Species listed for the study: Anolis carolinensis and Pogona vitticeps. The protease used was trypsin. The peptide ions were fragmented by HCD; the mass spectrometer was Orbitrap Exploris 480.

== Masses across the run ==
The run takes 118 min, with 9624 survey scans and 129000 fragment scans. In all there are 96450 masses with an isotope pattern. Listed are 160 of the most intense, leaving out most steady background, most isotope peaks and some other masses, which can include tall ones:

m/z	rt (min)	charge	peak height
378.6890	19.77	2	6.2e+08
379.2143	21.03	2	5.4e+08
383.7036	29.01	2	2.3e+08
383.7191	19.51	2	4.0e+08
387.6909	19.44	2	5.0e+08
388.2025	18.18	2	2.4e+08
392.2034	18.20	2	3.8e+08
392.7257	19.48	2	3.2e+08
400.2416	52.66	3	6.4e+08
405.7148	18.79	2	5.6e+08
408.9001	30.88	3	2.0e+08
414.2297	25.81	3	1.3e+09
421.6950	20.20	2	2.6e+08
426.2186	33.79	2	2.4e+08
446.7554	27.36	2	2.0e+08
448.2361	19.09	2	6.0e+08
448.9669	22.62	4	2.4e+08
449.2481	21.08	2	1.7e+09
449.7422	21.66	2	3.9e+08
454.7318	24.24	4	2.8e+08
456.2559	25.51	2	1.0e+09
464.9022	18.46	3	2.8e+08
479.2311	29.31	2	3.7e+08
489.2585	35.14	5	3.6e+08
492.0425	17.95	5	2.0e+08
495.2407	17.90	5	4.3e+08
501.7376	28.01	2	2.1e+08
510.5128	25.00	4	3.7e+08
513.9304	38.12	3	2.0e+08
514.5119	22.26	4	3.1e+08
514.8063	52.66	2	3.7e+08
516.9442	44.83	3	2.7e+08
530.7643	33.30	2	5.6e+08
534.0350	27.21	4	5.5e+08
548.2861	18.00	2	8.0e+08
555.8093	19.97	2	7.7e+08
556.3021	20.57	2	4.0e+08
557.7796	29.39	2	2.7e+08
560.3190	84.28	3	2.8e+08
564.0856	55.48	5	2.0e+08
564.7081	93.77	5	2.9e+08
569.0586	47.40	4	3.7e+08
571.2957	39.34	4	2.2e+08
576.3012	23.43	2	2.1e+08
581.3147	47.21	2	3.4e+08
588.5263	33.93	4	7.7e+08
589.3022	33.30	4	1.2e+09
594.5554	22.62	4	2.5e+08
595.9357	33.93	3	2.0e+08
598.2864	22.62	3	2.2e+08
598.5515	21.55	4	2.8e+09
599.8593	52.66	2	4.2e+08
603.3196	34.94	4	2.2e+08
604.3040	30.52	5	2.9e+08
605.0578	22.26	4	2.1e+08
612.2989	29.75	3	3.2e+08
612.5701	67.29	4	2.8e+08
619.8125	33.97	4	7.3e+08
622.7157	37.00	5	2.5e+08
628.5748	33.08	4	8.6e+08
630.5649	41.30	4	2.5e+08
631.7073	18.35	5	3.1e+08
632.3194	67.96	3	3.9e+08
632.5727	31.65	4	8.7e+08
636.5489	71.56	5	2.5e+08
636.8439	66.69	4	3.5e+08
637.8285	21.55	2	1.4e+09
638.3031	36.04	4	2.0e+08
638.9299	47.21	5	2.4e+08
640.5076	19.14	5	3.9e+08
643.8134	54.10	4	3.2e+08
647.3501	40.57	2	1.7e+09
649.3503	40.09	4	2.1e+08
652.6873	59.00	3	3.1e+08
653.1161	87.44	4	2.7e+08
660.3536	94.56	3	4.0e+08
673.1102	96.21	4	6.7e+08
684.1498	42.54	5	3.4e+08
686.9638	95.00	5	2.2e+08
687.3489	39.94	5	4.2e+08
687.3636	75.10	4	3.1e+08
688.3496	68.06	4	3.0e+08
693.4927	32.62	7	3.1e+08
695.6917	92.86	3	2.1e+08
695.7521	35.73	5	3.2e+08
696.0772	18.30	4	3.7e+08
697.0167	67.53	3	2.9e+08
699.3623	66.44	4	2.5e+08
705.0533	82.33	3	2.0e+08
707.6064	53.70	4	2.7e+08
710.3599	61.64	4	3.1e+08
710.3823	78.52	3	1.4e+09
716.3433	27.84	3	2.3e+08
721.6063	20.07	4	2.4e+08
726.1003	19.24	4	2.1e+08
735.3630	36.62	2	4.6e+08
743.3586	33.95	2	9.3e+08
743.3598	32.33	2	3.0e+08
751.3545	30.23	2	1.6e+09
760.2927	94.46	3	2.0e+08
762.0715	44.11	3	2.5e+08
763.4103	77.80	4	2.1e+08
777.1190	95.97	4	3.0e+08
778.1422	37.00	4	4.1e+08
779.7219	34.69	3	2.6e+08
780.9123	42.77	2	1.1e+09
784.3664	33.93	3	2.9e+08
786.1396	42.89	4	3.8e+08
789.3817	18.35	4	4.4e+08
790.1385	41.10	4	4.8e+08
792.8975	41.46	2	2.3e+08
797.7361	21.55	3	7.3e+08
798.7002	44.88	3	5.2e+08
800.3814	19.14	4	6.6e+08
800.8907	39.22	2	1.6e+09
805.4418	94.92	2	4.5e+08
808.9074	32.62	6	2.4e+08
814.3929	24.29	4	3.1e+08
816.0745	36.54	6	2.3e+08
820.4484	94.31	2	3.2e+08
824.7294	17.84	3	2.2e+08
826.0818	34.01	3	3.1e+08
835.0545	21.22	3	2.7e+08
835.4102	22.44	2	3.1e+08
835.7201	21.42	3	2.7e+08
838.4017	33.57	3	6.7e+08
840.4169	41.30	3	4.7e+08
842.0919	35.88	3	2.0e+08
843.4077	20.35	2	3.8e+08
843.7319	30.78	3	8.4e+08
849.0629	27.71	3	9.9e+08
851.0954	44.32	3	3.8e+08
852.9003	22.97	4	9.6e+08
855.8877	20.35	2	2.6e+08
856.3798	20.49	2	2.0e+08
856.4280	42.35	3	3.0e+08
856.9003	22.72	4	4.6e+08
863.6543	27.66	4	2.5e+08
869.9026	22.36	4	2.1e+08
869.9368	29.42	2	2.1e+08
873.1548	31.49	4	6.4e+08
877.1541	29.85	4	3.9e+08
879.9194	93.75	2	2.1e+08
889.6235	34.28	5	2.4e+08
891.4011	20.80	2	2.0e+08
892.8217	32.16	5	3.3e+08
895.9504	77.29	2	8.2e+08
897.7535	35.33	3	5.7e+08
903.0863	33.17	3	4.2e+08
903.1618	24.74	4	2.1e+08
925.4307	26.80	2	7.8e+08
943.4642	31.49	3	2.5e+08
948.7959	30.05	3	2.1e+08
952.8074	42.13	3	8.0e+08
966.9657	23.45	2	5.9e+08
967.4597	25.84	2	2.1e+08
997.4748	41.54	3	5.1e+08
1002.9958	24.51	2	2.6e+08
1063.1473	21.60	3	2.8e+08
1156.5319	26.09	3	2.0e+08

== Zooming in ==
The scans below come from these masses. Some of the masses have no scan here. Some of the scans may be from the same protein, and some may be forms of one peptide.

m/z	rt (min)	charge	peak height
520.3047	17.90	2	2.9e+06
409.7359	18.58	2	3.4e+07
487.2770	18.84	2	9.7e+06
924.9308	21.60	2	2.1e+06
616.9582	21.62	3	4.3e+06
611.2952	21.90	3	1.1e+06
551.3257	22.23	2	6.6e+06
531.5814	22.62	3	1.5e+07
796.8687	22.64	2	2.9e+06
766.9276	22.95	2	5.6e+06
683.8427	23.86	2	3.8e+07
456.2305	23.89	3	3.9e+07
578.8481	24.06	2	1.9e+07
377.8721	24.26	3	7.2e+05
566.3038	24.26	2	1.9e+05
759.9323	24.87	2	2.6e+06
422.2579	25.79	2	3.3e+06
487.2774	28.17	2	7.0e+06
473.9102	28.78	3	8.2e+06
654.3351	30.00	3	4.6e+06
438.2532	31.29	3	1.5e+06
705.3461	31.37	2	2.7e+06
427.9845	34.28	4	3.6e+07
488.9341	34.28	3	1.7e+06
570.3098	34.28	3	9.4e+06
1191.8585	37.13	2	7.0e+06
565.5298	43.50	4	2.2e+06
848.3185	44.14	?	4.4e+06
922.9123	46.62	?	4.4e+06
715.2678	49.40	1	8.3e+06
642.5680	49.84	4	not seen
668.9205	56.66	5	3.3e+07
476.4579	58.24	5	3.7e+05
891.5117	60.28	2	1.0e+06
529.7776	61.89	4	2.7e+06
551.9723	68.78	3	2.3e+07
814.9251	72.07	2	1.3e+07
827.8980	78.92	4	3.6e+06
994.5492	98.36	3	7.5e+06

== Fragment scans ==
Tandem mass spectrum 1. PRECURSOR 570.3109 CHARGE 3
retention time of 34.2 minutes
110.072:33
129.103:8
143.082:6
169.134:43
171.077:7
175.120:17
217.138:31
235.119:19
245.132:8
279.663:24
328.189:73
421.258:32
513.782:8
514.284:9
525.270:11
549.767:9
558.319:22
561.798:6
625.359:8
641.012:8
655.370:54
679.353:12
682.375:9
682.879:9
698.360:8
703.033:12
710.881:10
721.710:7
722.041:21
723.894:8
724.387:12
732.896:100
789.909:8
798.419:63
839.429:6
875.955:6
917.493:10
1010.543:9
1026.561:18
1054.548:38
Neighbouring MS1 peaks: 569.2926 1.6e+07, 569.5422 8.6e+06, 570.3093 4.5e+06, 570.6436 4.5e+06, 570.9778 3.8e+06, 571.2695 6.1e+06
Best match: LMTNLRSTHPHFVR (98%)
Source protein: a variant or close relative of Myosin-4-like (LOC110075058, A0ABM5FMB9)
Fragment assignments: imm(H) (110.07), y1 (175.12), a2 (217.14), int HP (235.12), b2 (245.13), y4 2+ (279.66), y5 2+ (328.19), y3 (421.26), y4 (558.32), y10 2+ (625.36), y5 (655.37), y11 2+ (682.38), y11 2+ isotope (682.88), y12-H2O 2+ (723.89), y12-NH3 2+ (724.39), y12 2+ (732.90), y13-NH3 2+ (789.91), y13 2+ (798.42), b8 (917.49), a9 (1026.56), b9 (1054.55)

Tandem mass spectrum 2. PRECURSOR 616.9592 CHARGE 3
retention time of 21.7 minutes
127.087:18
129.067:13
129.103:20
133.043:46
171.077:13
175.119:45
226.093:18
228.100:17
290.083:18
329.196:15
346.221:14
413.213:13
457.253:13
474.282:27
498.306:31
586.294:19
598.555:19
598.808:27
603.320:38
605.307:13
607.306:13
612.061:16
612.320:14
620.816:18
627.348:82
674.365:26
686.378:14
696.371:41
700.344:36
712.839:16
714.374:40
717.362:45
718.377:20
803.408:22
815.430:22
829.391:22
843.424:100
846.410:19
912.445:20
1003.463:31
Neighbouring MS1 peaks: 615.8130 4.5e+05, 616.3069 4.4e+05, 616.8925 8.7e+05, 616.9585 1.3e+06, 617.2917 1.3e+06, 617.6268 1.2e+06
Best match: VRELESEC(cam)ENEQK(carb)R (90%)
Source protein: a variant or close relative of Myosin-4-like (LOC110075058, A0ABM5FMB9)
Fragment assignments: imm(C(cam)) (133.04), y1 (175.12), int EC(cam) (290.08), y2-NH3 (329.20), y2 (346.22), b7-H2O 2+ (413.21), y3-NH3 (457.25), y3 (474.28), b4 (498.31), y4-NH3 (586.29), y4 (603.32), b5 (627.35), b6-H2O (696.37), y5-NH3 (700.34), b6 (714.37), y5 (717.36), a7 (815.43), y6-NH3 (829.39), b7 (843.42), y6 (846.41), b8 (1003.46)

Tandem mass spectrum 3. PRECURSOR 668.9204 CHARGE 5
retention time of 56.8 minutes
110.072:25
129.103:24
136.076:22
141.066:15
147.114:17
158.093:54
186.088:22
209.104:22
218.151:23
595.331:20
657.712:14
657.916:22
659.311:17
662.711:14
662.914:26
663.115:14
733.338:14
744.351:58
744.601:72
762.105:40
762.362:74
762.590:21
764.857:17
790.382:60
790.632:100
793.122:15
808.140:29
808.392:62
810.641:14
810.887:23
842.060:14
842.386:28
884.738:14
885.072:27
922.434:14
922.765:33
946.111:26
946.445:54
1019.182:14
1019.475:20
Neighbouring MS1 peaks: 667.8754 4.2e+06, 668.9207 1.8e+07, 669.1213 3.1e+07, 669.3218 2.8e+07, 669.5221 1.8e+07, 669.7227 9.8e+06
Best match: NALAHALQSSRHDC(cam)DLLREQYEEEQEAK (60%)
Source protein: a variant or close relative of Myosin-4-like (LOC110075058, A0ABM5FMB9), if the peptide is right
Fragment assignments: imm(H) (110.07), y1-H2O (129.10), imm(Y) (136.08), y1 (147.11), a2 (158.09), b2 (186.09), y2 (218.15), y6 (733.34)

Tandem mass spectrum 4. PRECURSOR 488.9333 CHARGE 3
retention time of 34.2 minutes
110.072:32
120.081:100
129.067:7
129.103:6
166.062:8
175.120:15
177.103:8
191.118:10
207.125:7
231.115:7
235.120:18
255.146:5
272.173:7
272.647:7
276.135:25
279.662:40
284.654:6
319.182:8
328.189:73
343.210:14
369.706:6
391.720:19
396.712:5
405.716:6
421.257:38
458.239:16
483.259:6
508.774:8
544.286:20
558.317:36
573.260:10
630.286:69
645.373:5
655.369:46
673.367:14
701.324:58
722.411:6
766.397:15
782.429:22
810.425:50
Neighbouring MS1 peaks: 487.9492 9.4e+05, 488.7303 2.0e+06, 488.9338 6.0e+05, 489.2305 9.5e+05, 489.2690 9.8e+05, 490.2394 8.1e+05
Relative to scan 1, this peptide measures about 244.13 Da lighter. The two peak together, so the shorter may have broken off the longer in the ion source. Recurring here: that scan's y1, y3, y4, y4 2+, y5 and y5 2+. Shifted by that mass: that scan's b8 to 673.37 (b6 here), b9 to 810.43 (b7 here).
Best match: TNLRSTHPHFVR (80%)
Source protein: a variant or close relative of Myosin-4-like (LOC110075058, A0ABM5FMB9), if the peptide is right
Fragment assignments: imm(H) (110.07), imm(F) (120.08), y1 (175.12), int HP-CO (207.13), int HP (235.12), y4 2+ (279.66), y5 2+ (328.19), b7 2+ (405.72), y3 (421.26), parent-NH3 3+ (483.26), y4 (558.32), a6 (645.37), y5 (655.37), b6 (673.37), a7 (782.43), b7 (810.43)

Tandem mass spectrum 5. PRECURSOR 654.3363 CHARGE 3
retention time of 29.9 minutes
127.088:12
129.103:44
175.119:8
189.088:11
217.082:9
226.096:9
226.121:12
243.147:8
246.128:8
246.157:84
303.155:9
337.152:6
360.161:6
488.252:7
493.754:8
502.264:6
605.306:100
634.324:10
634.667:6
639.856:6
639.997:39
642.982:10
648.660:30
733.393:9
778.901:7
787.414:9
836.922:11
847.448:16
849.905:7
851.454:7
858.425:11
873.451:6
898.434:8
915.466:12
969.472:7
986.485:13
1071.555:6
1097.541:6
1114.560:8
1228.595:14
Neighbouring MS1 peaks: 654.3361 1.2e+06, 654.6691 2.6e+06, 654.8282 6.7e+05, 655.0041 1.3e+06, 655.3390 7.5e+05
Best match: SEK(carb)ERIEAQNKPFDAR (75%) / (carb)-SEKERIEAQNKPFDAR (10%)
Too few site-determining ions to place the modification firmly.
Source protein: a variant or close relative of Myosin-4-like (LOC110075058, A0ABM5FMB9)
Fragment assignments (best match): y1 (175.12), a2 (189.09), b2 (217.08), int NK (243.15), y2 (246.16), y5 2+ (303.16), y8 2+ (488.25), b8 2+ (493.75), y5 (605.31), parent-NH3 3+ (648.66), y6 (733.39), y13-NH3 2+ (778.90), y13 2+ (787.41), y7 (847.45), b14-NH3 2+ (849.91), b14 2+ (858.43), b7-NH3 (898.43), b7 (915.47), b8-NH3 (969.47), b8 (986.49), b9-NH3 (1097.54), b9 (1114.56), b10 (1228.60)

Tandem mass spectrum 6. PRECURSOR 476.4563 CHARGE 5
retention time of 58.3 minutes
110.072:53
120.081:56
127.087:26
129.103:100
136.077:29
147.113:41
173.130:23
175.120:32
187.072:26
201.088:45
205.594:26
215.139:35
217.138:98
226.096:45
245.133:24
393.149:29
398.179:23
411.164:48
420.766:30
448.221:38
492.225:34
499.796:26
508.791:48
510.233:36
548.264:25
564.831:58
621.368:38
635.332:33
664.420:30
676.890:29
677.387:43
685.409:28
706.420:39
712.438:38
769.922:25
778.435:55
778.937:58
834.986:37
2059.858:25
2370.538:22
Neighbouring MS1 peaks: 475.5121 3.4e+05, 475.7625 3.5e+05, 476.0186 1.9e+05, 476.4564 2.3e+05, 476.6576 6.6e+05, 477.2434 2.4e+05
Best match: HADSVAELGEQIDNLQRVKQK (90%)
Source protein: a variant or close relative of Myosin-4-like (LOC110075058, A0ABM5FMB9)
Fragment assignments: imm(H) (110.07), y1-H2O (129.10), y1 (147.11), b4-H2O (393.15), b4 (411.16), b5-H2O (492.23), b5 (510.23), y9 2+ (564.83), y10 2+ (621.37), y11-NH3 2+ (676.89), y11-NH3 2+ isotope (677.39), y11 2+ (685.41), y13-NH3 2+ (769.92), y13 2+ (778.44), y13 2+ isotope (778.94)

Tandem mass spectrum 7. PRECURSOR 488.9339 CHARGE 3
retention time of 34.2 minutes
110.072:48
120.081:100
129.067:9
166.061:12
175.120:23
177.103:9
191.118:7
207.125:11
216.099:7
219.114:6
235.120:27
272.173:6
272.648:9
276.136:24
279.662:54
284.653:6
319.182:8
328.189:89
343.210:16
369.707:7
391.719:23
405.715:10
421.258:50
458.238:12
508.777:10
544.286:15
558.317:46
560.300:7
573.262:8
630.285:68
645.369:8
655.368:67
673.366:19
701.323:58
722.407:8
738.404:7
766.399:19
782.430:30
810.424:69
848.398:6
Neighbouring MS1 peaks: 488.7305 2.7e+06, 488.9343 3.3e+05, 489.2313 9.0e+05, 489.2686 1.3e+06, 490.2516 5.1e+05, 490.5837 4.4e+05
Compared with scan 1, this peptide measures about 244.13 Da lighter. The two peak together, so the shorter may have broken off the longer in the ion source. Shared peaks include that scan's y1, y3, y4, y4 2+, y5 and y5 2+. Shifted by that mass: that scan's b8 to 673.37 (b6 here), b9 to 810.42 (b7 here).
Best match: TNLRSTHPHFVR (99%)
Source protein: a variant or close relative of Myosin-4-like (LOC110075058, A0ABM5FMB9)
Fragment assignments: imm(H) (110.07), imm(F) (120.08), y1 (175.12), int HP-CO (207.13), b2 (216.10), int HP (235.12), y4 2+ (279.66), y5 2+ (328.19), b7 2+ (405.72), y3 (421.26), y4 (558.32), y9-NH3 2+ (560.30), a6 (645.37), y5 (655.37), b6 (673.37), a7 (782.43), b7 (810.42)

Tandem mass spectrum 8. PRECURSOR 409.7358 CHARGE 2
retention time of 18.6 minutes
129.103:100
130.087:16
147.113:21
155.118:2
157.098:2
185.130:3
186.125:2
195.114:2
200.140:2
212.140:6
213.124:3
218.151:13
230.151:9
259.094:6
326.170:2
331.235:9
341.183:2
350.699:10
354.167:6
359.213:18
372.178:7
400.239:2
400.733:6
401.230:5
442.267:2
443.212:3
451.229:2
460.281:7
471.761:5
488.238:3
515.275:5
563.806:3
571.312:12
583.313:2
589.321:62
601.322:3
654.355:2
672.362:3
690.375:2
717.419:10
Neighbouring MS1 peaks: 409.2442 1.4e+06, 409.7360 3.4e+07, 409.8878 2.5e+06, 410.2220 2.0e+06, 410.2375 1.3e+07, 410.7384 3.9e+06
Best match: TKEELAK (99%)
Source protein: a variant or close relative of Myosin-4-like (LOC110075058, A0ABM5FMB9)
Fragment assignments: y1-H2O (129.10), y1-NH3 (130.09), y1 (147.11), int LA (185.13), y2-H2O (200.14), b2-H2O (212.14), b2-NH3 (213.12), y2 (218.15), b2 (230.15), int EE (259.09), y3 (331.24), b3-H2O (341.18), y6-NH3 2+ (350.70), int EEL-H2O (354.17), y6 2+ (359.21), int EEL (372.18), parent-H2O 2+ (400.73), y4-H2O (442.27), y4 (460.28), b4 (488.24), y5-H2O (571.31), b5-H2O (583.31), y5 (589.32), b5 (601.32), b6-H2O (654.36), b6 (672.36), y6 (717.42)

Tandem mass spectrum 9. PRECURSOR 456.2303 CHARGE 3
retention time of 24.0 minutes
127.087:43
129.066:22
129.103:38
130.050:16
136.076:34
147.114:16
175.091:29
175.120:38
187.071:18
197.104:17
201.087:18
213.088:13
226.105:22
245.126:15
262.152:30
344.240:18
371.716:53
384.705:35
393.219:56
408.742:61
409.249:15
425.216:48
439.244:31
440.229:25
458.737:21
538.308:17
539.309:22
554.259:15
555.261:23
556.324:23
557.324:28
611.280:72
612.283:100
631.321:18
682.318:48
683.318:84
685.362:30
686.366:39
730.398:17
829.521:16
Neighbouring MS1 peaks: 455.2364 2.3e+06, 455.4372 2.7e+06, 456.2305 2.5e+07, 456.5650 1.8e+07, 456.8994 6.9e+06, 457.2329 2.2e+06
Best match: GRLQTEAGEYSR (99%)
Source protein: a variant or close relative of Myosin-4-like (LOC110075058, A0ABM5FMB9)
Fragment assignments: imm(Y) (136.08), y1 (175.12), b2-NH3 (197.10), y2-NH3 (245.13), y2 (262.15), y3 (425.22), b5-H2O (538.31), y4 (554.26), b5 (556.32), y5 (611.28), y6 (682.32), b6 (685.36)

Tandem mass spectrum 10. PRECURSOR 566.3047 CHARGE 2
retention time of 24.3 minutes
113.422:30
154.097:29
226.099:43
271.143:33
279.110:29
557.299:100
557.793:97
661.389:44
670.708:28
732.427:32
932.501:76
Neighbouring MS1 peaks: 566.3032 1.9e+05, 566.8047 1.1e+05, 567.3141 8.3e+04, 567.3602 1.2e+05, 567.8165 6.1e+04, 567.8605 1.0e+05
Best match: QAAEAMKNLR (90%)
Source protein: a variant or close relative of Myosin-4-like (LOC110075058, A0ABM5FMB9)
Fragment assignments: b3 (271.14), parent-H2O 2+ (557.30), parent-NH3 2+ (557.79), y5 (661.39), y6 (732.43), y8 (932.50)

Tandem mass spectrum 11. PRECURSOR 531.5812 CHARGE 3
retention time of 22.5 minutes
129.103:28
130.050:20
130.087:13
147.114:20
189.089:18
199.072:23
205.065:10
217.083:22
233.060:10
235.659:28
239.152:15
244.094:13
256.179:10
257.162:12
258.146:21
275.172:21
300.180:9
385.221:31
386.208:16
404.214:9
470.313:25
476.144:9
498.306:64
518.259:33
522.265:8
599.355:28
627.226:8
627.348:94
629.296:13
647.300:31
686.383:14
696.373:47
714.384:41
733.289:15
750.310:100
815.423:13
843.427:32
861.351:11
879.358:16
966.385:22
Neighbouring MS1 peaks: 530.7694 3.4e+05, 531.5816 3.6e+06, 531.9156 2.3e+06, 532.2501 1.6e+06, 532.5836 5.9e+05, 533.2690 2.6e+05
Compared with scan 2, this peptide measures about 256.13 Da lighter. Recurring here: scan 2's b4, b5, b6 and b7.
Best match: VRELESECENEQK (99%)
Source protein: a variant or close relative of Myosin-4-like (LOC110075058, A0ABM5FMB9)
Fragment assignments: y1-H2O (129.10), y1-NH3 (130.09), y1 (147.11), int ES-CO (189.09), int ES-H2O (199.07), int EC-CO (205.07), int ES (217.08), int EC (233.06), b2-NH3 (239.15), int EN (244.09), b2 (256.18), y2-H2O (257.16), y2-NH3 (258.15), y2 (275.17), b3 (385.22), y3-H2O (386.21), y3 (404.21), a4 (470.31), int ECEN (476.14), b4 (498.31), y4 (518.26), a5 (599.36), b5 (627.35), y5-H2O (629.30), y5 (647.30), a6 (686.38), b6-H2O (696.37), b6 (714.38), y6-NH3 (733.29), y6 (750.31), b7 (843.43), y7-H2O (861.35), y7 (879.36), y8 (966.39)

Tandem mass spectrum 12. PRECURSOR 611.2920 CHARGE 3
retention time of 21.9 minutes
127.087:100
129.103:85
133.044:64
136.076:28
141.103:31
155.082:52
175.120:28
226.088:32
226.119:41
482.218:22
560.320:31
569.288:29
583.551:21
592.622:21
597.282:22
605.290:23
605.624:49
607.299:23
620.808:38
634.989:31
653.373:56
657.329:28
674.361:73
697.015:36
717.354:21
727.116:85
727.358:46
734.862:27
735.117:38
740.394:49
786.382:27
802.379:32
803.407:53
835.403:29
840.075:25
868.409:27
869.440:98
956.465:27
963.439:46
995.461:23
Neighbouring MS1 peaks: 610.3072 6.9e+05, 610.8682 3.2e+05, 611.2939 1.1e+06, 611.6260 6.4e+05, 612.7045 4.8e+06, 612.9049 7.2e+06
Best match: (+26)-VRELESEC(cam)ENEQKR (65%)
Source protein: a variant or close relative of Myosin-4-like (LOC110075058, A0ABM5FMB9), if the peptide is right
Fragment assignments: imm(C(cam)) (133.04), y1 (175.12), y7 2+ (482.22), y4 (560.32), parent-H2O 3+ (605.29), parent-NH3 3+ (605.62), b5 (653.37), y5-NH3 (657.33), y5 (674.36), b6 (740.39), y6-NH3 (786.38), y6 (803.41), b7 (869.44), y7 (963.44)

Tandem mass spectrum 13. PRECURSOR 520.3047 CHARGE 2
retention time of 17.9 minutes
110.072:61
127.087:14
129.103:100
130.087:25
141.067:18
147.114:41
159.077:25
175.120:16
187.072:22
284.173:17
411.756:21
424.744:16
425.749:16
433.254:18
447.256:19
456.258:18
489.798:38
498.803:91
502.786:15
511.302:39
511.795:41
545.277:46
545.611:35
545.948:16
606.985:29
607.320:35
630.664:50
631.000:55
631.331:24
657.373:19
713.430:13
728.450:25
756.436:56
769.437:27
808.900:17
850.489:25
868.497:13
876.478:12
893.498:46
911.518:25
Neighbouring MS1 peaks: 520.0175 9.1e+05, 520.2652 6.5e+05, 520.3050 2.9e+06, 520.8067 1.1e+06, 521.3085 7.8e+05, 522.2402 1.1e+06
Best match: (carb)-VKTREVHK (75%) / VK(carb)TREVHK (10%)
Too few site-determining ions to place the modification firmly.
Source protein: a variant or close relative of Myosin-4-like (LOC110075058, A0ABM5FMB9)
Fragment assignments (best match): imm(H) (110.07), y1-H2O (129.10), y1-NH3 (130.09), y1 (147.11), y2 (284.17), b7 2+ (447.26), parent-H2O 2+ (511.30), parent-NH3 2+ (511.80), b5 (657.37), a6 (728.45), b6 (756.44), y6 (769.44), b7-NH3 (876.48), b7 (893.50)

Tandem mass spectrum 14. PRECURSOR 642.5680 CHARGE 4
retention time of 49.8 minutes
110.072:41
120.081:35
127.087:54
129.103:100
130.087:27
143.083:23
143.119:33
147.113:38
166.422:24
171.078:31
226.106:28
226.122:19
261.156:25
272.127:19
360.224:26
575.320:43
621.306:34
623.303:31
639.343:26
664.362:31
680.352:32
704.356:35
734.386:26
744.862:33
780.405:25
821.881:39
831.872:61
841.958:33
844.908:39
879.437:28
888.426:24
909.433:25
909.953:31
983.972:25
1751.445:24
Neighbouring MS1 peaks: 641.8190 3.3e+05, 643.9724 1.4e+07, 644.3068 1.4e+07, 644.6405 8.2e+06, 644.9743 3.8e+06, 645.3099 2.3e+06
Best match: KQQHELDDAEERAEIAESQVNK (90%)
Source protein: a variant or close relative of Myosin-4-like (LOC110075058, A0ABM5FMB9)
Fragment assignments: imm(H) (110.07), b2-H2O 2+ (120.08), y1-H2O (129.10), y1-NH3 (130.09), y1 (147.11), y2 (261.16), y3 (360.22), y5 (575.32), y6 (704.36), b14-NH3 2+ (831.87), y15 2+ (844.91), b7 (879.44)

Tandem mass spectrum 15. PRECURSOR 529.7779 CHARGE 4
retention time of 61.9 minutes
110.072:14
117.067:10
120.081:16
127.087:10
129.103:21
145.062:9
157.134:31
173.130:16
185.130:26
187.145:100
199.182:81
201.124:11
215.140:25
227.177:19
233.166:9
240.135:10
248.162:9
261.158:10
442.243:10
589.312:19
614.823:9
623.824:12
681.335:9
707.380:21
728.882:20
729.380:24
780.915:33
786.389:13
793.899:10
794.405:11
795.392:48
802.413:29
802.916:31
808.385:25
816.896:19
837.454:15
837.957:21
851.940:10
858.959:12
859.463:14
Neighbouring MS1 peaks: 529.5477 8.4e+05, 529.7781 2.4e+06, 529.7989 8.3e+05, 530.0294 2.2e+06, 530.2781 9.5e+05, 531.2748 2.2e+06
Best match: LLSSLDIDHNQYKFGHTK (60%)
Source protein: a variant or close relative of Myosin-4-like (LOC110075058, A0ABM5FMB9), if the peptide is right
Fragment assignments: imm(H) (110.07), imm(F) (120.08), y1-H2O (129.10), a2 (199.18), b2 (227.18), y2 (248.16), y4 (442.24), y5 (589.31)

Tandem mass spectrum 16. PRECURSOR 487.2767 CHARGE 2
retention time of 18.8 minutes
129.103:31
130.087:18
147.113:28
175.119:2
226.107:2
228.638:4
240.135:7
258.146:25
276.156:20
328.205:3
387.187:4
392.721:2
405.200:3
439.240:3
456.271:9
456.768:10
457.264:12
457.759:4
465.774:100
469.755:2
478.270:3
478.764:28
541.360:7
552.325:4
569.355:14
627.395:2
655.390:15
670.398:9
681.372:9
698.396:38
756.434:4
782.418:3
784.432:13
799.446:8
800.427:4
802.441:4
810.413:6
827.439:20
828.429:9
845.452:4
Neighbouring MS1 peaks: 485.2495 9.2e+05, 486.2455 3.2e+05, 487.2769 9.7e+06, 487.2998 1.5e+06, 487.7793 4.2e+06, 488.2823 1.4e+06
Best match: RK(carb)QLEEK (80%) / (carb)-RKQLEEK (5%)
Too few site-determining ions to place the modification firmly.
Source protein: a variant or close relative of Myosin-4-like (LOC110075058, A0ABM5FMB9)
Fragment assignments (best match): y1-H2O (129.10), y1-NH3 (130.09), y1 (147.11), y2-H2O (258.15), y2 (276.16), y3-H2O (387.19), y3 (405.20), b3-NH3 (439.24), b3 (456.27), parent-H2O 2+ (478.27), parent-NH3 2+ (478.76), a4 (541.36), b4-NH3 (552.33), b4 (569.36), a5 (670.40), b5-NH3 (681.37), b5 (698.40), a6 (799.45), y6-NH3 (800.43), b6-NH3 (810.41), b6 (827.44)

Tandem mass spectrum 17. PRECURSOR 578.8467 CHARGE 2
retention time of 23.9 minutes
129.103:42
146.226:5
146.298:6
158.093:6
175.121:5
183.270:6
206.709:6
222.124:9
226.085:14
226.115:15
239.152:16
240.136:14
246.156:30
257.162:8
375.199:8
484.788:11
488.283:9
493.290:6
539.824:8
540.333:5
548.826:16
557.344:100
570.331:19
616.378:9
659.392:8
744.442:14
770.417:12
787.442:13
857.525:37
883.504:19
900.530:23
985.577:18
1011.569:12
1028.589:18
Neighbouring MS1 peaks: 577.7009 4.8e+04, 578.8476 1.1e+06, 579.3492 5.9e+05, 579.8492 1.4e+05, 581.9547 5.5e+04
Best match: KQIQK(carb)LEAR (45%) / KQLQK(carb)LEAR (45%)
Mass alone cannot separate the I and L versions.
Source protein: a variant or close relative of Myosin-4-like (LOC110075058, A0ABM5FMB9)
Fragment assignments (best match): y1-NH3 (158.09), y1 (175.12), b2-H2O (239.15), b2-NH3 (240.14), y2 (246.16), b2 (257.16), y3 (375.20), y4 (488.28), parent-NH3 2+ (570.33), y5 (659.39), y6-NH3 (770.42), y6 (787.44), y7-NH3 (883.50), y7 (900.53), y8-NH3 (1011.57), y8 (1028.59)

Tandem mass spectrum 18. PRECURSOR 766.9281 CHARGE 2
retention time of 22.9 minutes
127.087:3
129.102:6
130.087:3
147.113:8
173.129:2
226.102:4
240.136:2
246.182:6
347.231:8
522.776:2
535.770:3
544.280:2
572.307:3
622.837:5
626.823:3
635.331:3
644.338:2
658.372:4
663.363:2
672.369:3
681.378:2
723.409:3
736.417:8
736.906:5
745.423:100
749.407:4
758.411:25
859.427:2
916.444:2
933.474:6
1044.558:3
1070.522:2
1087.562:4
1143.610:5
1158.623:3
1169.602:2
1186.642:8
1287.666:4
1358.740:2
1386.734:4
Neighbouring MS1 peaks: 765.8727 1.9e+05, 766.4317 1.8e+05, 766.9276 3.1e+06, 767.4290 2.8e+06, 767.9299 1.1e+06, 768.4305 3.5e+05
Best match: GTVQSRETGK(carb)VTVK (40%)
Source protein: a variant or close relative of Myosin-4-like (LOC110075058, A0ABM5FMB9), if the peptide is right
Fragment assignments: y1-H2O (129.10), y1-NH3 (130.09), y1 (147.11), b3-H2O (240.14), y2 (246.18), y3 (347.23), b10-NH3 2+ (535.77), b10 2+ (544.28), b12-H2O 2+ (635.33), b12 2+ (644.34), parent-NH3 2+ (758.41), b8 (859.43), b9 (916.44), b10-NH3 (1070.52), b10 (1087.56), b11-NH3 (1169.60), b12 (1287.67), a13 (1358.74), b13 (1386.73)

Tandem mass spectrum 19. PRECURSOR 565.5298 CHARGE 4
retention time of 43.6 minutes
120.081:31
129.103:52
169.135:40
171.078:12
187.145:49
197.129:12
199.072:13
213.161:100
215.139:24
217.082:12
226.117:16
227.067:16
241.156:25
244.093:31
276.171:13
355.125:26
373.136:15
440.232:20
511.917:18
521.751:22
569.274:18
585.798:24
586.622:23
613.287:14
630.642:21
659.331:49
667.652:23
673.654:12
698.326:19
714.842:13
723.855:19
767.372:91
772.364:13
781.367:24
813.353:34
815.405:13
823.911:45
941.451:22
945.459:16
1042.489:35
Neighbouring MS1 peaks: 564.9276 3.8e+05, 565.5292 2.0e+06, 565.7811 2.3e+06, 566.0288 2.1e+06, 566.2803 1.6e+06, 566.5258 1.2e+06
Best match: (+26)-TLEDQLSEFKTKDEEHQR (45%)
Source protein: a variant or close relative of Myosin-4-like (LOC110075058, A0ABM5FMB9), if the peptide is right
Fragment assignments: imm(F) (120.08), int SE-H2O (199.07), a2 (213.16), int SE (217.08), b2 (241.16), int DQ (244.09), int FK (276.17), int EDQ-H2O (355.13), int EDQ (373.14), y3 (440.23), y12 3+ (511.92), y8 2+ (521.75), y4 (569.27), y9 2+ (585.80), b5 (613.29), y15 3+ (630.64), y10 2+ (659.33), y16 3+ (673.65), y5 (698.33), y11-H2O 2+ (714.84), y11 2+ (723.86), y12 2+ (767.37), y6 (813.35), y13-NH3 2+ (815.41), y13 2+ (823.91), y7 (941.45), y15 2+ (945.46), y8 (1042.49)

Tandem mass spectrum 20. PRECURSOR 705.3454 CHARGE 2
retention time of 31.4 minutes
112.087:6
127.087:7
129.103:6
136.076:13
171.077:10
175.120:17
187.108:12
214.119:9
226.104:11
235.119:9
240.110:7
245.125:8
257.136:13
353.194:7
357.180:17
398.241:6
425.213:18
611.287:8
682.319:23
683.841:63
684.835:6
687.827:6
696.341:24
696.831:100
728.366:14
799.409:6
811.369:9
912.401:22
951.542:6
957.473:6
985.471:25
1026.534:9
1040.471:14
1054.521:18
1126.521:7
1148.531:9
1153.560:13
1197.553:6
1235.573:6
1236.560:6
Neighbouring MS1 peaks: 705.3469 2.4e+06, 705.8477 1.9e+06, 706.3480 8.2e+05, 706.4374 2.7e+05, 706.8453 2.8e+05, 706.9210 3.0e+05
Against scan 9, the neutral mass is about 43.01 Da heavier. Shared peaks include that scan's y1, y3, y5 and y6. Moved by the same mass: that scan's b6 to 728.37.
Best match: (carb)-GRLQTEAGEYSR (85%)
Source protein: a variant or close relative of Myosin-4-like (LOC110075058, A0ABM5FMB9)
Fragment assignments: imm(R-NH3) (112.09), imm(Y) (136.08), y1 (175.12), b2-NH3 (240.11), y2-NH3 (245.13), b2 (257.14), b3-NH3 (353.19), y3 (425.21), y5 (611.29), y6 (682.32), parent-H2O 2+ (696.34), parent-NH3 2+ (696.83), b6 (728.37), b7 (799.41), y7 (811.37), y8 (912.40), a9 (957.47), b9 (985.47), y9 (1040.47), b10 (1148.53), y10 (1153.56), b11 (1235.57)

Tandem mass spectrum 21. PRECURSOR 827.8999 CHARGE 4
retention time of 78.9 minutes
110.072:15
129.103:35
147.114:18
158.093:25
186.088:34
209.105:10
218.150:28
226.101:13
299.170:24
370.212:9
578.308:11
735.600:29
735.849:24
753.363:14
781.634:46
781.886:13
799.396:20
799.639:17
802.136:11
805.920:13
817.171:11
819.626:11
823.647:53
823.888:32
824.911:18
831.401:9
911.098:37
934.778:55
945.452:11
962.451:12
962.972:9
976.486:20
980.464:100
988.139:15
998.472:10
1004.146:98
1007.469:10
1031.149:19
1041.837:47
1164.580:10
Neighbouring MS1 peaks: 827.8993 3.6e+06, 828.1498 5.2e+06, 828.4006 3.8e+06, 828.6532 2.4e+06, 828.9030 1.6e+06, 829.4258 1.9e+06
Best match: NALAHALQSARHDC(cam)DLLREQFEEEQEAK (90%)
Source protein: a variant or close relative of Myosin-4-like (LOC110075058, A0ABM5FMB9)
Fragment assignments: imm(H) (110.07), y1-H2O (129.10), y1 (147.11), a2 (158.09), b2 (186.09), int AH (209.11), y2 (218.15), b3 (299.17), b4 (370.21), b6 (578.31), y25 4+ (753.36), y26 4+ (781.63), y26 4+ isotope (781.89), parent-NH3 4+ (823.65), y13 2+ (824.91), y22 3+ (911.10), y23 3+ (934.78), b24 3+ (945.45), y15 2+ (962.45), y24 3+ (980.46), b25 3+ (988.14), y25 3+ (1004.15), b26 3+ (1031.15), y26 3+ (1041.84)

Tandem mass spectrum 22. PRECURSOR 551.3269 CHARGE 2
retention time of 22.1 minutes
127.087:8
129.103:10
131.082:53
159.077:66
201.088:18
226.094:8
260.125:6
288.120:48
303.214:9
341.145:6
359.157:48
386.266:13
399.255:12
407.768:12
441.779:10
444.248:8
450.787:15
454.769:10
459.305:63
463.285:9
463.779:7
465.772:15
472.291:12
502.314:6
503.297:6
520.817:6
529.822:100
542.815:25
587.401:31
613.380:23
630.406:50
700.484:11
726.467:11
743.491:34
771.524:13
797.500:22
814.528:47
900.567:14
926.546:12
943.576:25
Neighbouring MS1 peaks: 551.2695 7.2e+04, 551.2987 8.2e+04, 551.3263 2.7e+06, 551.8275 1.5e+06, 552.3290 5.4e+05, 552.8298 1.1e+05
Best match: SAEAIK(carb)GVRK (90%)
Source protein: a variant or close relative of Myosin-4-like (LOC110075058, A0ABM5FMB9)
Fragment assignments: y1-H2O (129.10), a2 (131.08), b2 (159.08), int AE (201.09), a3 (260.13), b3 (288.12), y2 (303.21), b4-H2O (341.15), b4 (359.16), y7-NH3 2+ (399.26), y7 2+ (407.77), y4 (459.31), y8-H2O 2+ (463.29), y8-NH3 2+ (463.78), y8 2+ (472.29), parent-NH3 2+ (542.82), y5-NH3 (613.38), y5 (630.41), y6-NH3 (726.47), y6 (743.49), y7-NH3 (797.50), y7 (814.53), y8-NH3 (926.55), y8 (943.58)

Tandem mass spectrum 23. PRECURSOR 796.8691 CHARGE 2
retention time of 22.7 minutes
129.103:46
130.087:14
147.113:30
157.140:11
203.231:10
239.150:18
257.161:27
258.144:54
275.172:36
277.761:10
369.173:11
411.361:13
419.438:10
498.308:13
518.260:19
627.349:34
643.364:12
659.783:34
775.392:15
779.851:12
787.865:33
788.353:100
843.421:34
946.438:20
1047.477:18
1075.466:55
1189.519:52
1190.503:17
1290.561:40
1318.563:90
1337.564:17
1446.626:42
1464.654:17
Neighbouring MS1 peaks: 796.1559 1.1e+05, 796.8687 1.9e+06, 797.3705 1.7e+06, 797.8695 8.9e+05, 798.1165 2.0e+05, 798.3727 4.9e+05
Same neutral mass as scan 11, at another charge and at about the same time. Recurring here: that scan's b4, b5, b7, y1, y2 and y4.
Best match: VRELESECENEQK (99%)
Source protein: a variant or close relative of Myosin-4-like (LOC110075058, A0ABM5FMB9)
Fragment assignments: y1-H2O (129.10), y1-NH3 (130.09), y1 (147.11), b2-NH3 (239.15), y2-H2O (257.16), y2-NH3 (258.14), y2 (275.17), b4 (498.31), y4 (518.26), b5 (627.35), b11 2+ (659.78), parent-H2O 2+ (787.87), parent-NH3 2+ (788.35), b7 (843.42), b8 (946.44), a9 (1047.48), b9 (1075.47), b10 (1189.52), y10-H2O (1190.50), a11 (1290.56), b11 (1318.56), y11 (1337.56), b12 (1446.63)

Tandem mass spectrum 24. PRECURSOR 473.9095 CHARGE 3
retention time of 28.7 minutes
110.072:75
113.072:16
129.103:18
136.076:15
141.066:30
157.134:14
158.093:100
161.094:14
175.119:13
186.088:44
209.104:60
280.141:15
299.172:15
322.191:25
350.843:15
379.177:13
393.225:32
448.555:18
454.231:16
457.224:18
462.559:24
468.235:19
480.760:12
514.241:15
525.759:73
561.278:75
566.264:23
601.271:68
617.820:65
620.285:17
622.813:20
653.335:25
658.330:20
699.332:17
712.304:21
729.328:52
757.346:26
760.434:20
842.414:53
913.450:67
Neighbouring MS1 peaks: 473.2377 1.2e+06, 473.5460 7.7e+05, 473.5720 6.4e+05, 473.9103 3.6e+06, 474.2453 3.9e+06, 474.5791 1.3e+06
Best match: NALAHALQSSRHD (99%)
Source protein: a variant or close relative of Myosin-4-like (LOC110075058, A0ABM5FMB9)
Fragment assignments: imm(H) (110.07), a2 (158.09), b2 (186.09), int AH (209.10), int AHA (280.14), b3 (299.17), int LAH (322.19), int ALAH (393.23), parent-NH3 3+ (468.24), y4 (514.24), y9 2+ (525.76), y10 2+ (561.28), y5 (601.27), y11 2+ (617.82), y12 2+ (653.34), y6-NH3 (712.30), y6 (729.33), y7 (842.41), y8 (913.45)

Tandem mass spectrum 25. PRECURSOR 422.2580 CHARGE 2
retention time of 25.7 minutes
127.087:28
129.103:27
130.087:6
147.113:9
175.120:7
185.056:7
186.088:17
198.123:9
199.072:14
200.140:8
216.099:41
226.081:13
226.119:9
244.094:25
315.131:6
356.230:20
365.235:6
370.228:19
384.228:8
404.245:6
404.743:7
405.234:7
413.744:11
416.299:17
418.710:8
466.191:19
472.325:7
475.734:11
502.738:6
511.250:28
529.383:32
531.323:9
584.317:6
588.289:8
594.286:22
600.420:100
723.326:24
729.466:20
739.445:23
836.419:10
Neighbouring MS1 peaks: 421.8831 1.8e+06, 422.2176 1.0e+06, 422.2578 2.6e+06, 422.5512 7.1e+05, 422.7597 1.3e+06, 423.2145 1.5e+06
Best match: NEALRLK (90%)
Fragment assignments: y1-H2O (129.10), y1-NH3 (130.09), y1 (147.11), a2 (216.10), b2-H2O (226.08), b2 (244.09), b3 (315.13), y6-H2O 2+ (356.23), y6 2+ (365.24), parent-NH3 2+ (413.74), y3 (416.30), y4 (529.38), b5 (584.32), y5 (600.42), y6 (729.47)

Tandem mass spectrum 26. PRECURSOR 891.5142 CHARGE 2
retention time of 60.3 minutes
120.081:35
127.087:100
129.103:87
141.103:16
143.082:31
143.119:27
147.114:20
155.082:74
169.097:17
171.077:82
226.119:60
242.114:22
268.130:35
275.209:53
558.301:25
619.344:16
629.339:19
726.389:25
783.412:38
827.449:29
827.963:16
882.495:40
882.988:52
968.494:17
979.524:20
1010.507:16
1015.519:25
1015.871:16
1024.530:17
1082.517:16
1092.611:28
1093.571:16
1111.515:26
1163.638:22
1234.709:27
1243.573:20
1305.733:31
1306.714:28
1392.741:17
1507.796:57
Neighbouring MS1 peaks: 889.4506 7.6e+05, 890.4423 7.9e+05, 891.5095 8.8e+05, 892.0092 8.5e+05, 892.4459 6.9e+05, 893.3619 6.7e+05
Best match: RVIQYFATIAAASDKK (90%)
Source protein: a variant or close relative of Myosin-4-like (LOC110075058, A0ABM5FMB9)
Fragment assignments: imm(F) (120.08), y1-H2O (129.10), y1 (147.11), y2 (275.21), y6 (619.34), parent-H2O 2+ (882.50), parent-NH3 2+ (882.99), b8 (979.52), b9 (1092.61), b10 (1163.64), b11 (1234.71), b12 (1305.73), b13 (1392.74), b14 (1507.80)

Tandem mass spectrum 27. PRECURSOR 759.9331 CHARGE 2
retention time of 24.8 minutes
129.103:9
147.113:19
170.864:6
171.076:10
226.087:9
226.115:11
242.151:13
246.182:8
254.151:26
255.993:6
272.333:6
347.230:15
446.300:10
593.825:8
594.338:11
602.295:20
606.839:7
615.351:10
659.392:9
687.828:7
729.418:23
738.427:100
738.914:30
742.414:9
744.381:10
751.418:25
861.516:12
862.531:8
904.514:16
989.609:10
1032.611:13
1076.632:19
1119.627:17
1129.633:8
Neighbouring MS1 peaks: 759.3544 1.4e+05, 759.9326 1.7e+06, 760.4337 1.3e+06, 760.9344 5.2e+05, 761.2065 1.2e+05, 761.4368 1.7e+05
Best match: GTIQSKETGK(carb)VTVK (85%)
Source protein: a variant or close relative of Myosin-4-like (LOC110075058, A0ABM5FMB9)
Fragment assignments: y1-H2O (129.10), y1 (147.11), y2 (246.18), b3-H2O (254.15), y3 (347.23), y4 (446.30), b6 (615.35), parent-NH3 2+ (751.42), y8 (904.51), y9 (1032.61)

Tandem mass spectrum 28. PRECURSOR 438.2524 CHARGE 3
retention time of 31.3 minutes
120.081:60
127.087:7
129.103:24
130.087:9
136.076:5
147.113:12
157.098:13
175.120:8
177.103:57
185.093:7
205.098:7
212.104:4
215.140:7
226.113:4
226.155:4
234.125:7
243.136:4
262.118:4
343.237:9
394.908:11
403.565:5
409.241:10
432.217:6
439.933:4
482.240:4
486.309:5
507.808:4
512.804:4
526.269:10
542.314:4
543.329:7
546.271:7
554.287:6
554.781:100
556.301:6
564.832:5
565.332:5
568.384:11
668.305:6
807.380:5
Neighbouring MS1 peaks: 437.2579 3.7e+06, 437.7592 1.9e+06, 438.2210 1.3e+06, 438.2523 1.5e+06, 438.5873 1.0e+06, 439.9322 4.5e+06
Best match: SPNFQK(carb)PKPVK (55%) / (carb)-SPNFQKPKPVK (10%)
Too few site-determining ions to place the modification firmly.
Source protein: a variant or close relative of Myosin-4-like (LOC110075058, A0ABM5FMB9), if the peptide is right
Fragment assignments (best match): imm(F) (120.08), y1-H2O (129.10), y1-NH3 (130.09), y1 (147.11), a2 (157.10), b2 (185.09), y3 (343.24), y10 3+ (409.24), y8 2+ (507.81), y9 2+ (564.83), y9 2+ isotope (565.33), y5 (568.38)

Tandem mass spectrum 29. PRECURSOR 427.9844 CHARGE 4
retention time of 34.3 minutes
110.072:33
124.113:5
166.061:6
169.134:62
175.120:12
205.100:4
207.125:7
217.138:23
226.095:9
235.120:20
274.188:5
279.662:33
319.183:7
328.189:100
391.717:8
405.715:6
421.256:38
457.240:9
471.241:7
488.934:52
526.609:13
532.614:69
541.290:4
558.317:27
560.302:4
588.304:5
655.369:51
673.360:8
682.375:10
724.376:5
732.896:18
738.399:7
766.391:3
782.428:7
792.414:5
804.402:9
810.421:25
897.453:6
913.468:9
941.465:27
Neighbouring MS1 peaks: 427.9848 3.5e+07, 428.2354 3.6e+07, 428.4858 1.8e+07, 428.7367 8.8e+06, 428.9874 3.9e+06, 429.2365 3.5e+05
Same neutral mass as scan 1, at another charge and at about the same time. Recurring here: that scan's y1, y3, y4, y4 2+, y5, y5 2+, y11 2+ and y12 2+.
Best match: LMTNLRSTHPHFVR (85%) / LMSNLRTTHPHFVR (10%)
Different peptides fit this precursor.
Source protein: a variant or close relative of Myosin-4-like (LOC110075058, A0ABM5FMB9)
Fragment assignments (best match): imm(H) (110.07), y1 (175.12), int HP-CO (207.13), a2 (217.14), int HP (235.12), y2 (274.19), y4 2+ (279.66), y5 2+ (328.19), y3 (421.26), y12 3+ (488.93), y13 3+ (532.61), y4-NH3 (541.29), y4 (558.32), y9-NH3 2+ (560.30), y5 (655.37), y11 2+ (682.38), y12 2+ (732.90)

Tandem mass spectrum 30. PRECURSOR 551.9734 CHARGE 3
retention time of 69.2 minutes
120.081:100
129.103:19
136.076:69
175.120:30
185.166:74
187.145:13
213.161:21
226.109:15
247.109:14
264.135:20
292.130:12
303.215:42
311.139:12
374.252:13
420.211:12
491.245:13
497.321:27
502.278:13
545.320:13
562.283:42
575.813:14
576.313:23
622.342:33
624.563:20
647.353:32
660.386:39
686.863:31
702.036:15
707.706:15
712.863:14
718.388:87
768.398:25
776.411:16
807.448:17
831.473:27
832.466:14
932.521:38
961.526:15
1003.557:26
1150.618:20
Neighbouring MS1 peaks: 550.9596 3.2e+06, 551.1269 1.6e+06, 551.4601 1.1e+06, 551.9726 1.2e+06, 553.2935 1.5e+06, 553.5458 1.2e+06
Best match: not identified

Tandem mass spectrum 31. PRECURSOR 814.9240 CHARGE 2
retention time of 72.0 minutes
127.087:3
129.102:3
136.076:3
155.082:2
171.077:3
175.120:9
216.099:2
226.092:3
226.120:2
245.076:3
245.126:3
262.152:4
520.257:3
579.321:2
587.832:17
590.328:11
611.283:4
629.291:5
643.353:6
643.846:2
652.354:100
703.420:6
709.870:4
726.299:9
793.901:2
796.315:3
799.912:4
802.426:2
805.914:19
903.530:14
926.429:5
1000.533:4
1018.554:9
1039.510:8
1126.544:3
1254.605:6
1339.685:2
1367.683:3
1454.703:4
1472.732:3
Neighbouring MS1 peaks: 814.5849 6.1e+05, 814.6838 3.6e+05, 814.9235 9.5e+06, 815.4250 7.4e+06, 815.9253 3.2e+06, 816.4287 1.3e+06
Best match: (pyro)-QVDERDSLISQLSR (99%)
Source protein: a variant or close relative of Myosin-4-like (LOC110075058, A0ABM5FMB9)
Fragment assignments: y1 (175.12), int SQ (216.10), int DE (245.08), y2-NH3 (245.13), y2 (262.15), b9 2+ (520.26), y10-NH3 2+ (579.32), y10 2+ (587.83), y5 (590.33), b5 (611.28), y11-H2O 2+ (643.35), y11-NH3 2+ (643.85), y11 2+ (652.35), y6 (703.42), y12 2+ (709.87), b6 (726.30), b7-NH3 (796.32), parent-H2O 2+ (805.91), y8 (903.53), b8 (926.43), y9-H2O (1000.53), y9 (1018.55), b9 (1039.51), b10 (1126.54), b11 (1254.61), a12 (1339.69), b12 (1367.68), b13 (1454.70)

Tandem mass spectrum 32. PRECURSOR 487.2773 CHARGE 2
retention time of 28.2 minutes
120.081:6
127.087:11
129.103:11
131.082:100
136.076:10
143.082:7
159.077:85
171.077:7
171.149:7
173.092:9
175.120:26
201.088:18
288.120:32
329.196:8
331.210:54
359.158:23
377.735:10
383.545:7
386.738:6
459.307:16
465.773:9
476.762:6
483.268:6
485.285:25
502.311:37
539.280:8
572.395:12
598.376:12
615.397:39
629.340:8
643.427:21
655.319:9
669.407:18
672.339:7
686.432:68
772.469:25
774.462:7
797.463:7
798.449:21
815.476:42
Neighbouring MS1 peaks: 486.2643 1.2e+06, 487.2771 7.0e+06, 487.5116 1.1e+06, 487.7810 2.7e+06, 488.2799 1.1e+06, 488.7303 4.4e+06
Relative to scan 22, this peptide measures about 128.10 Da lighter. The peaks in common include scan 22's b2, b3 and b4. Moved by the same mass: scan 22's y2 to 175.12 (y1 here), y4 to 331.21 (y3 here), y5 to 502.31 (y4 here), y6 to 615.40 (y5 here), y7 to 686.43 (y6 here).
Best match: SAEAIK(carb)GVR (90%)
Source protein: a variant or close relative of Myosin-4-like (LOC110075058, A0ABM5FMB9)
Fragment assignments: a2 (131.08), b2 (159.08), int AE-CO (173.09), y1 (175.12), int AE (201.09), b3 (288.12), y3 (331.21), b4 (359.16), y4-NH3 (485.29), y4 (502.31), y5 (615.40), y6-NH3 (669.41), y6 (686.43), y7-H2O (797.46), y7-NH3 (798.45), y7 (815.48)

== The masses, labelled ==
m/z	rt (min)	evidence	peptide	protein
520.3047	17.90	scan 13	(carb)-VKTREVHK (site uncertain)	a variant or close relative of Myosin-4-like (A0ABM5FMB9)
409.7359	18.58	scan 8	TKEELAK	a variant or close relative of Myosin-4-like (A0ABM5FMB9)
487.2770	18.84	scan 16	RK(carb)QLEEK (site uncertain)	a variant or close relative of Myosin-4-like (A0ABM5FMB9)
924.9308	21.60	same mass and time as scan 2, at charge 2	VRELESEC(cam)ENEQK(carb)R	a variant or close relative of Myosin-4-like (A0ABM5FMB9)
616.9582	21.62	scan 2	VRELESEC(cam)ENEQK(carb)R	a variant or close relative of Myosin-4-like (A0ABM5FMB9)
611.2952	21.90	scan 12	(+26)-VRELESEC(cam)ENEQKR (uncertain)	a variant or close relative of Myosin-4-like (A0ABM5FMB9), if the peptide is right
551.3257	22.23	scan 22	SAEAIK(carb)GVRK	a variant or close relative of Myosin-4-like (A0ABM5FMB9)
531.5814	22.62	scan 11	VRELESECENEQK	a variant or close relative of Myosin-4-like (A0ABM5FMB9)
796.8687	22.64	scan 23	VRELESECENEQK	a variant or close relative of Myosin-4-like (A0ABM5FMB9)
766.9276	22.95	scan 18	GTVQSRETGK(carb)VTVK (only a guess)	a variant or close relative of Myosin-4-like (A0ABM5FMB9), if the peptide is right
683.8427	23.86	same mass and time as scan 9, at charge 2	GRLQTEAGEYSR	a variant or close relative of Myosin-4-like (A0ABM5FMB9)
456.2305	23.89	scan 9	GRLQTEAGEYSR	a variant or close relative of Myosin-4-like (A0ABM5FMB9)
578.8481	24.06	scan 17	KQIQK(carb)LEAR (I or L uncertain)	a variant or close relative of Myosin-4-like (A0ABM5FMB9)
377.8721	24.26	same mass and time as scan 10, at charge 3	QAAEAMKNLR	a variant or close relative of Myosin-4-like (A0ABM5FMB9)
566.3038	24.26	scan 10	QAAEAMKNLR	a variant or close relative of Myosin-4-like (A0ABM5FMB9)
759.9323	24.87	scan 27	GTIQSKETGK(carb)VTVK	a variant or close relative of Myosin-4-like (A0ABM5FMB9)
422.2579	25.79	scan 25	NEALRLK	-
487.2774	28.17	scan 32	SAEAIK(carb)GVR	a variant or close relative of Myosin-4-like (A0ABM5FMB9)
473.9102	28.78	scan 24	NALAHALQSSRHD	a variant or close relative of Myosin-4-like (A0ABM5FMB9)
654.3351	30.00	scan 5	SEK(carb)ERIEAQNKPFDAR (site uncertain)	a variant or close relative of Myosin-4-like (A0ABM5FMB9)
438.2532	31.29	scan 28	SPNFQK(carb)PKPVK (uncertain)	a variant or close relative of Myosin-4-like (A0ABM5FMB9), if the peptide is right
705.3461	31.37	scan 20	(carb)-GRLQTEAGEYSR	a variant or close relative of Myosin-4-like (A0ABM5FMB9)
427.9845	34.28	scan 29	LMTNLRSTHPHFVR	a variant or close relative of Myosin-4-like (A0ABM5FMB9)
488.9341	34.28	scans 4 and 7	TNLRSTHPHFVR	a variant or close relative of Myosin-4-like (A0ABM5FMB9)
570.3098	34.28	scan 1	LMTNLRSTHPHFVR	a variant or close relative of Myosin-4-like (A0ABM5FMB9)
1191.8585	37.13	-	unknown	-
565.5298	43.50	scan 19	(+26)-TLEDQLSEFKTKDEEHQR (only a guess)	a variant or close relative of Myosin-4-like (A0ABM5FMB9), if the peptide is right
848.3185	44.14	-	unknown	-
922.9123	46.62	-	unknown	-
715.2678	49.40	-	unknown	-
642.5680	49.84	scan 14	KQQHELDDAEERAEIAESQVNK	a variant or close relative of Myosin-4-like (A0ABM5FMB9)
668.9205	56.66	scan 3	NALAHALQSSRHDC(cam)DLLREQYEEEQEAK (uncertain)	a variant or close relative of Myosin-4-like (A0ABM5FMB9), if the peptide is right
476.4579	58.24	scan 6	HADSVAELGEQIDNLQRVKQK	a variant or close relative of Myosin-4-like (A0ABM5FMB9)
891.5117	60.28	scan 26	RVIQYFATIAAASDKK	a variant or close relative of Myosin-4-like (A0ABM5FMB9)
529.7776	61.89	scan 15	LLSSLDIDHNQYKFGHTK (uncertain)	a variant or close relative of Myosin-4-like (A0ABM5FMB9), if the peptide is right
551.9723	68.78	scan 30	unknown	-
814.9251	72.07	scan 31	(pyro)-QVDERDSLISQLSR	a variant or close relative of Myosin-4-like (A0ABM5FMB9)
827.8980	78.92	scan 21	NALAHALQSARHDC(cam)DLLREQFEEEQEAK	a variant or close relative of Myosin-4-like (A0ABM5FMB9)
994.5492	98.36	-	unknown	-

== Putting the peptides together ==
- Scans 1, 2, 5, 6, 7, 8, 9, 10, 11, 13, 14, 16, 17, 20, 21, 22, 23, 24, 26, 27, 29, 31 and 32: 20 peptides of Myosin-4-like (LOC110075058, A0ABM5FMB9) or of its close relatives. Scans 3, 4, 12, 15, 18, 19 and 28 may belong here too.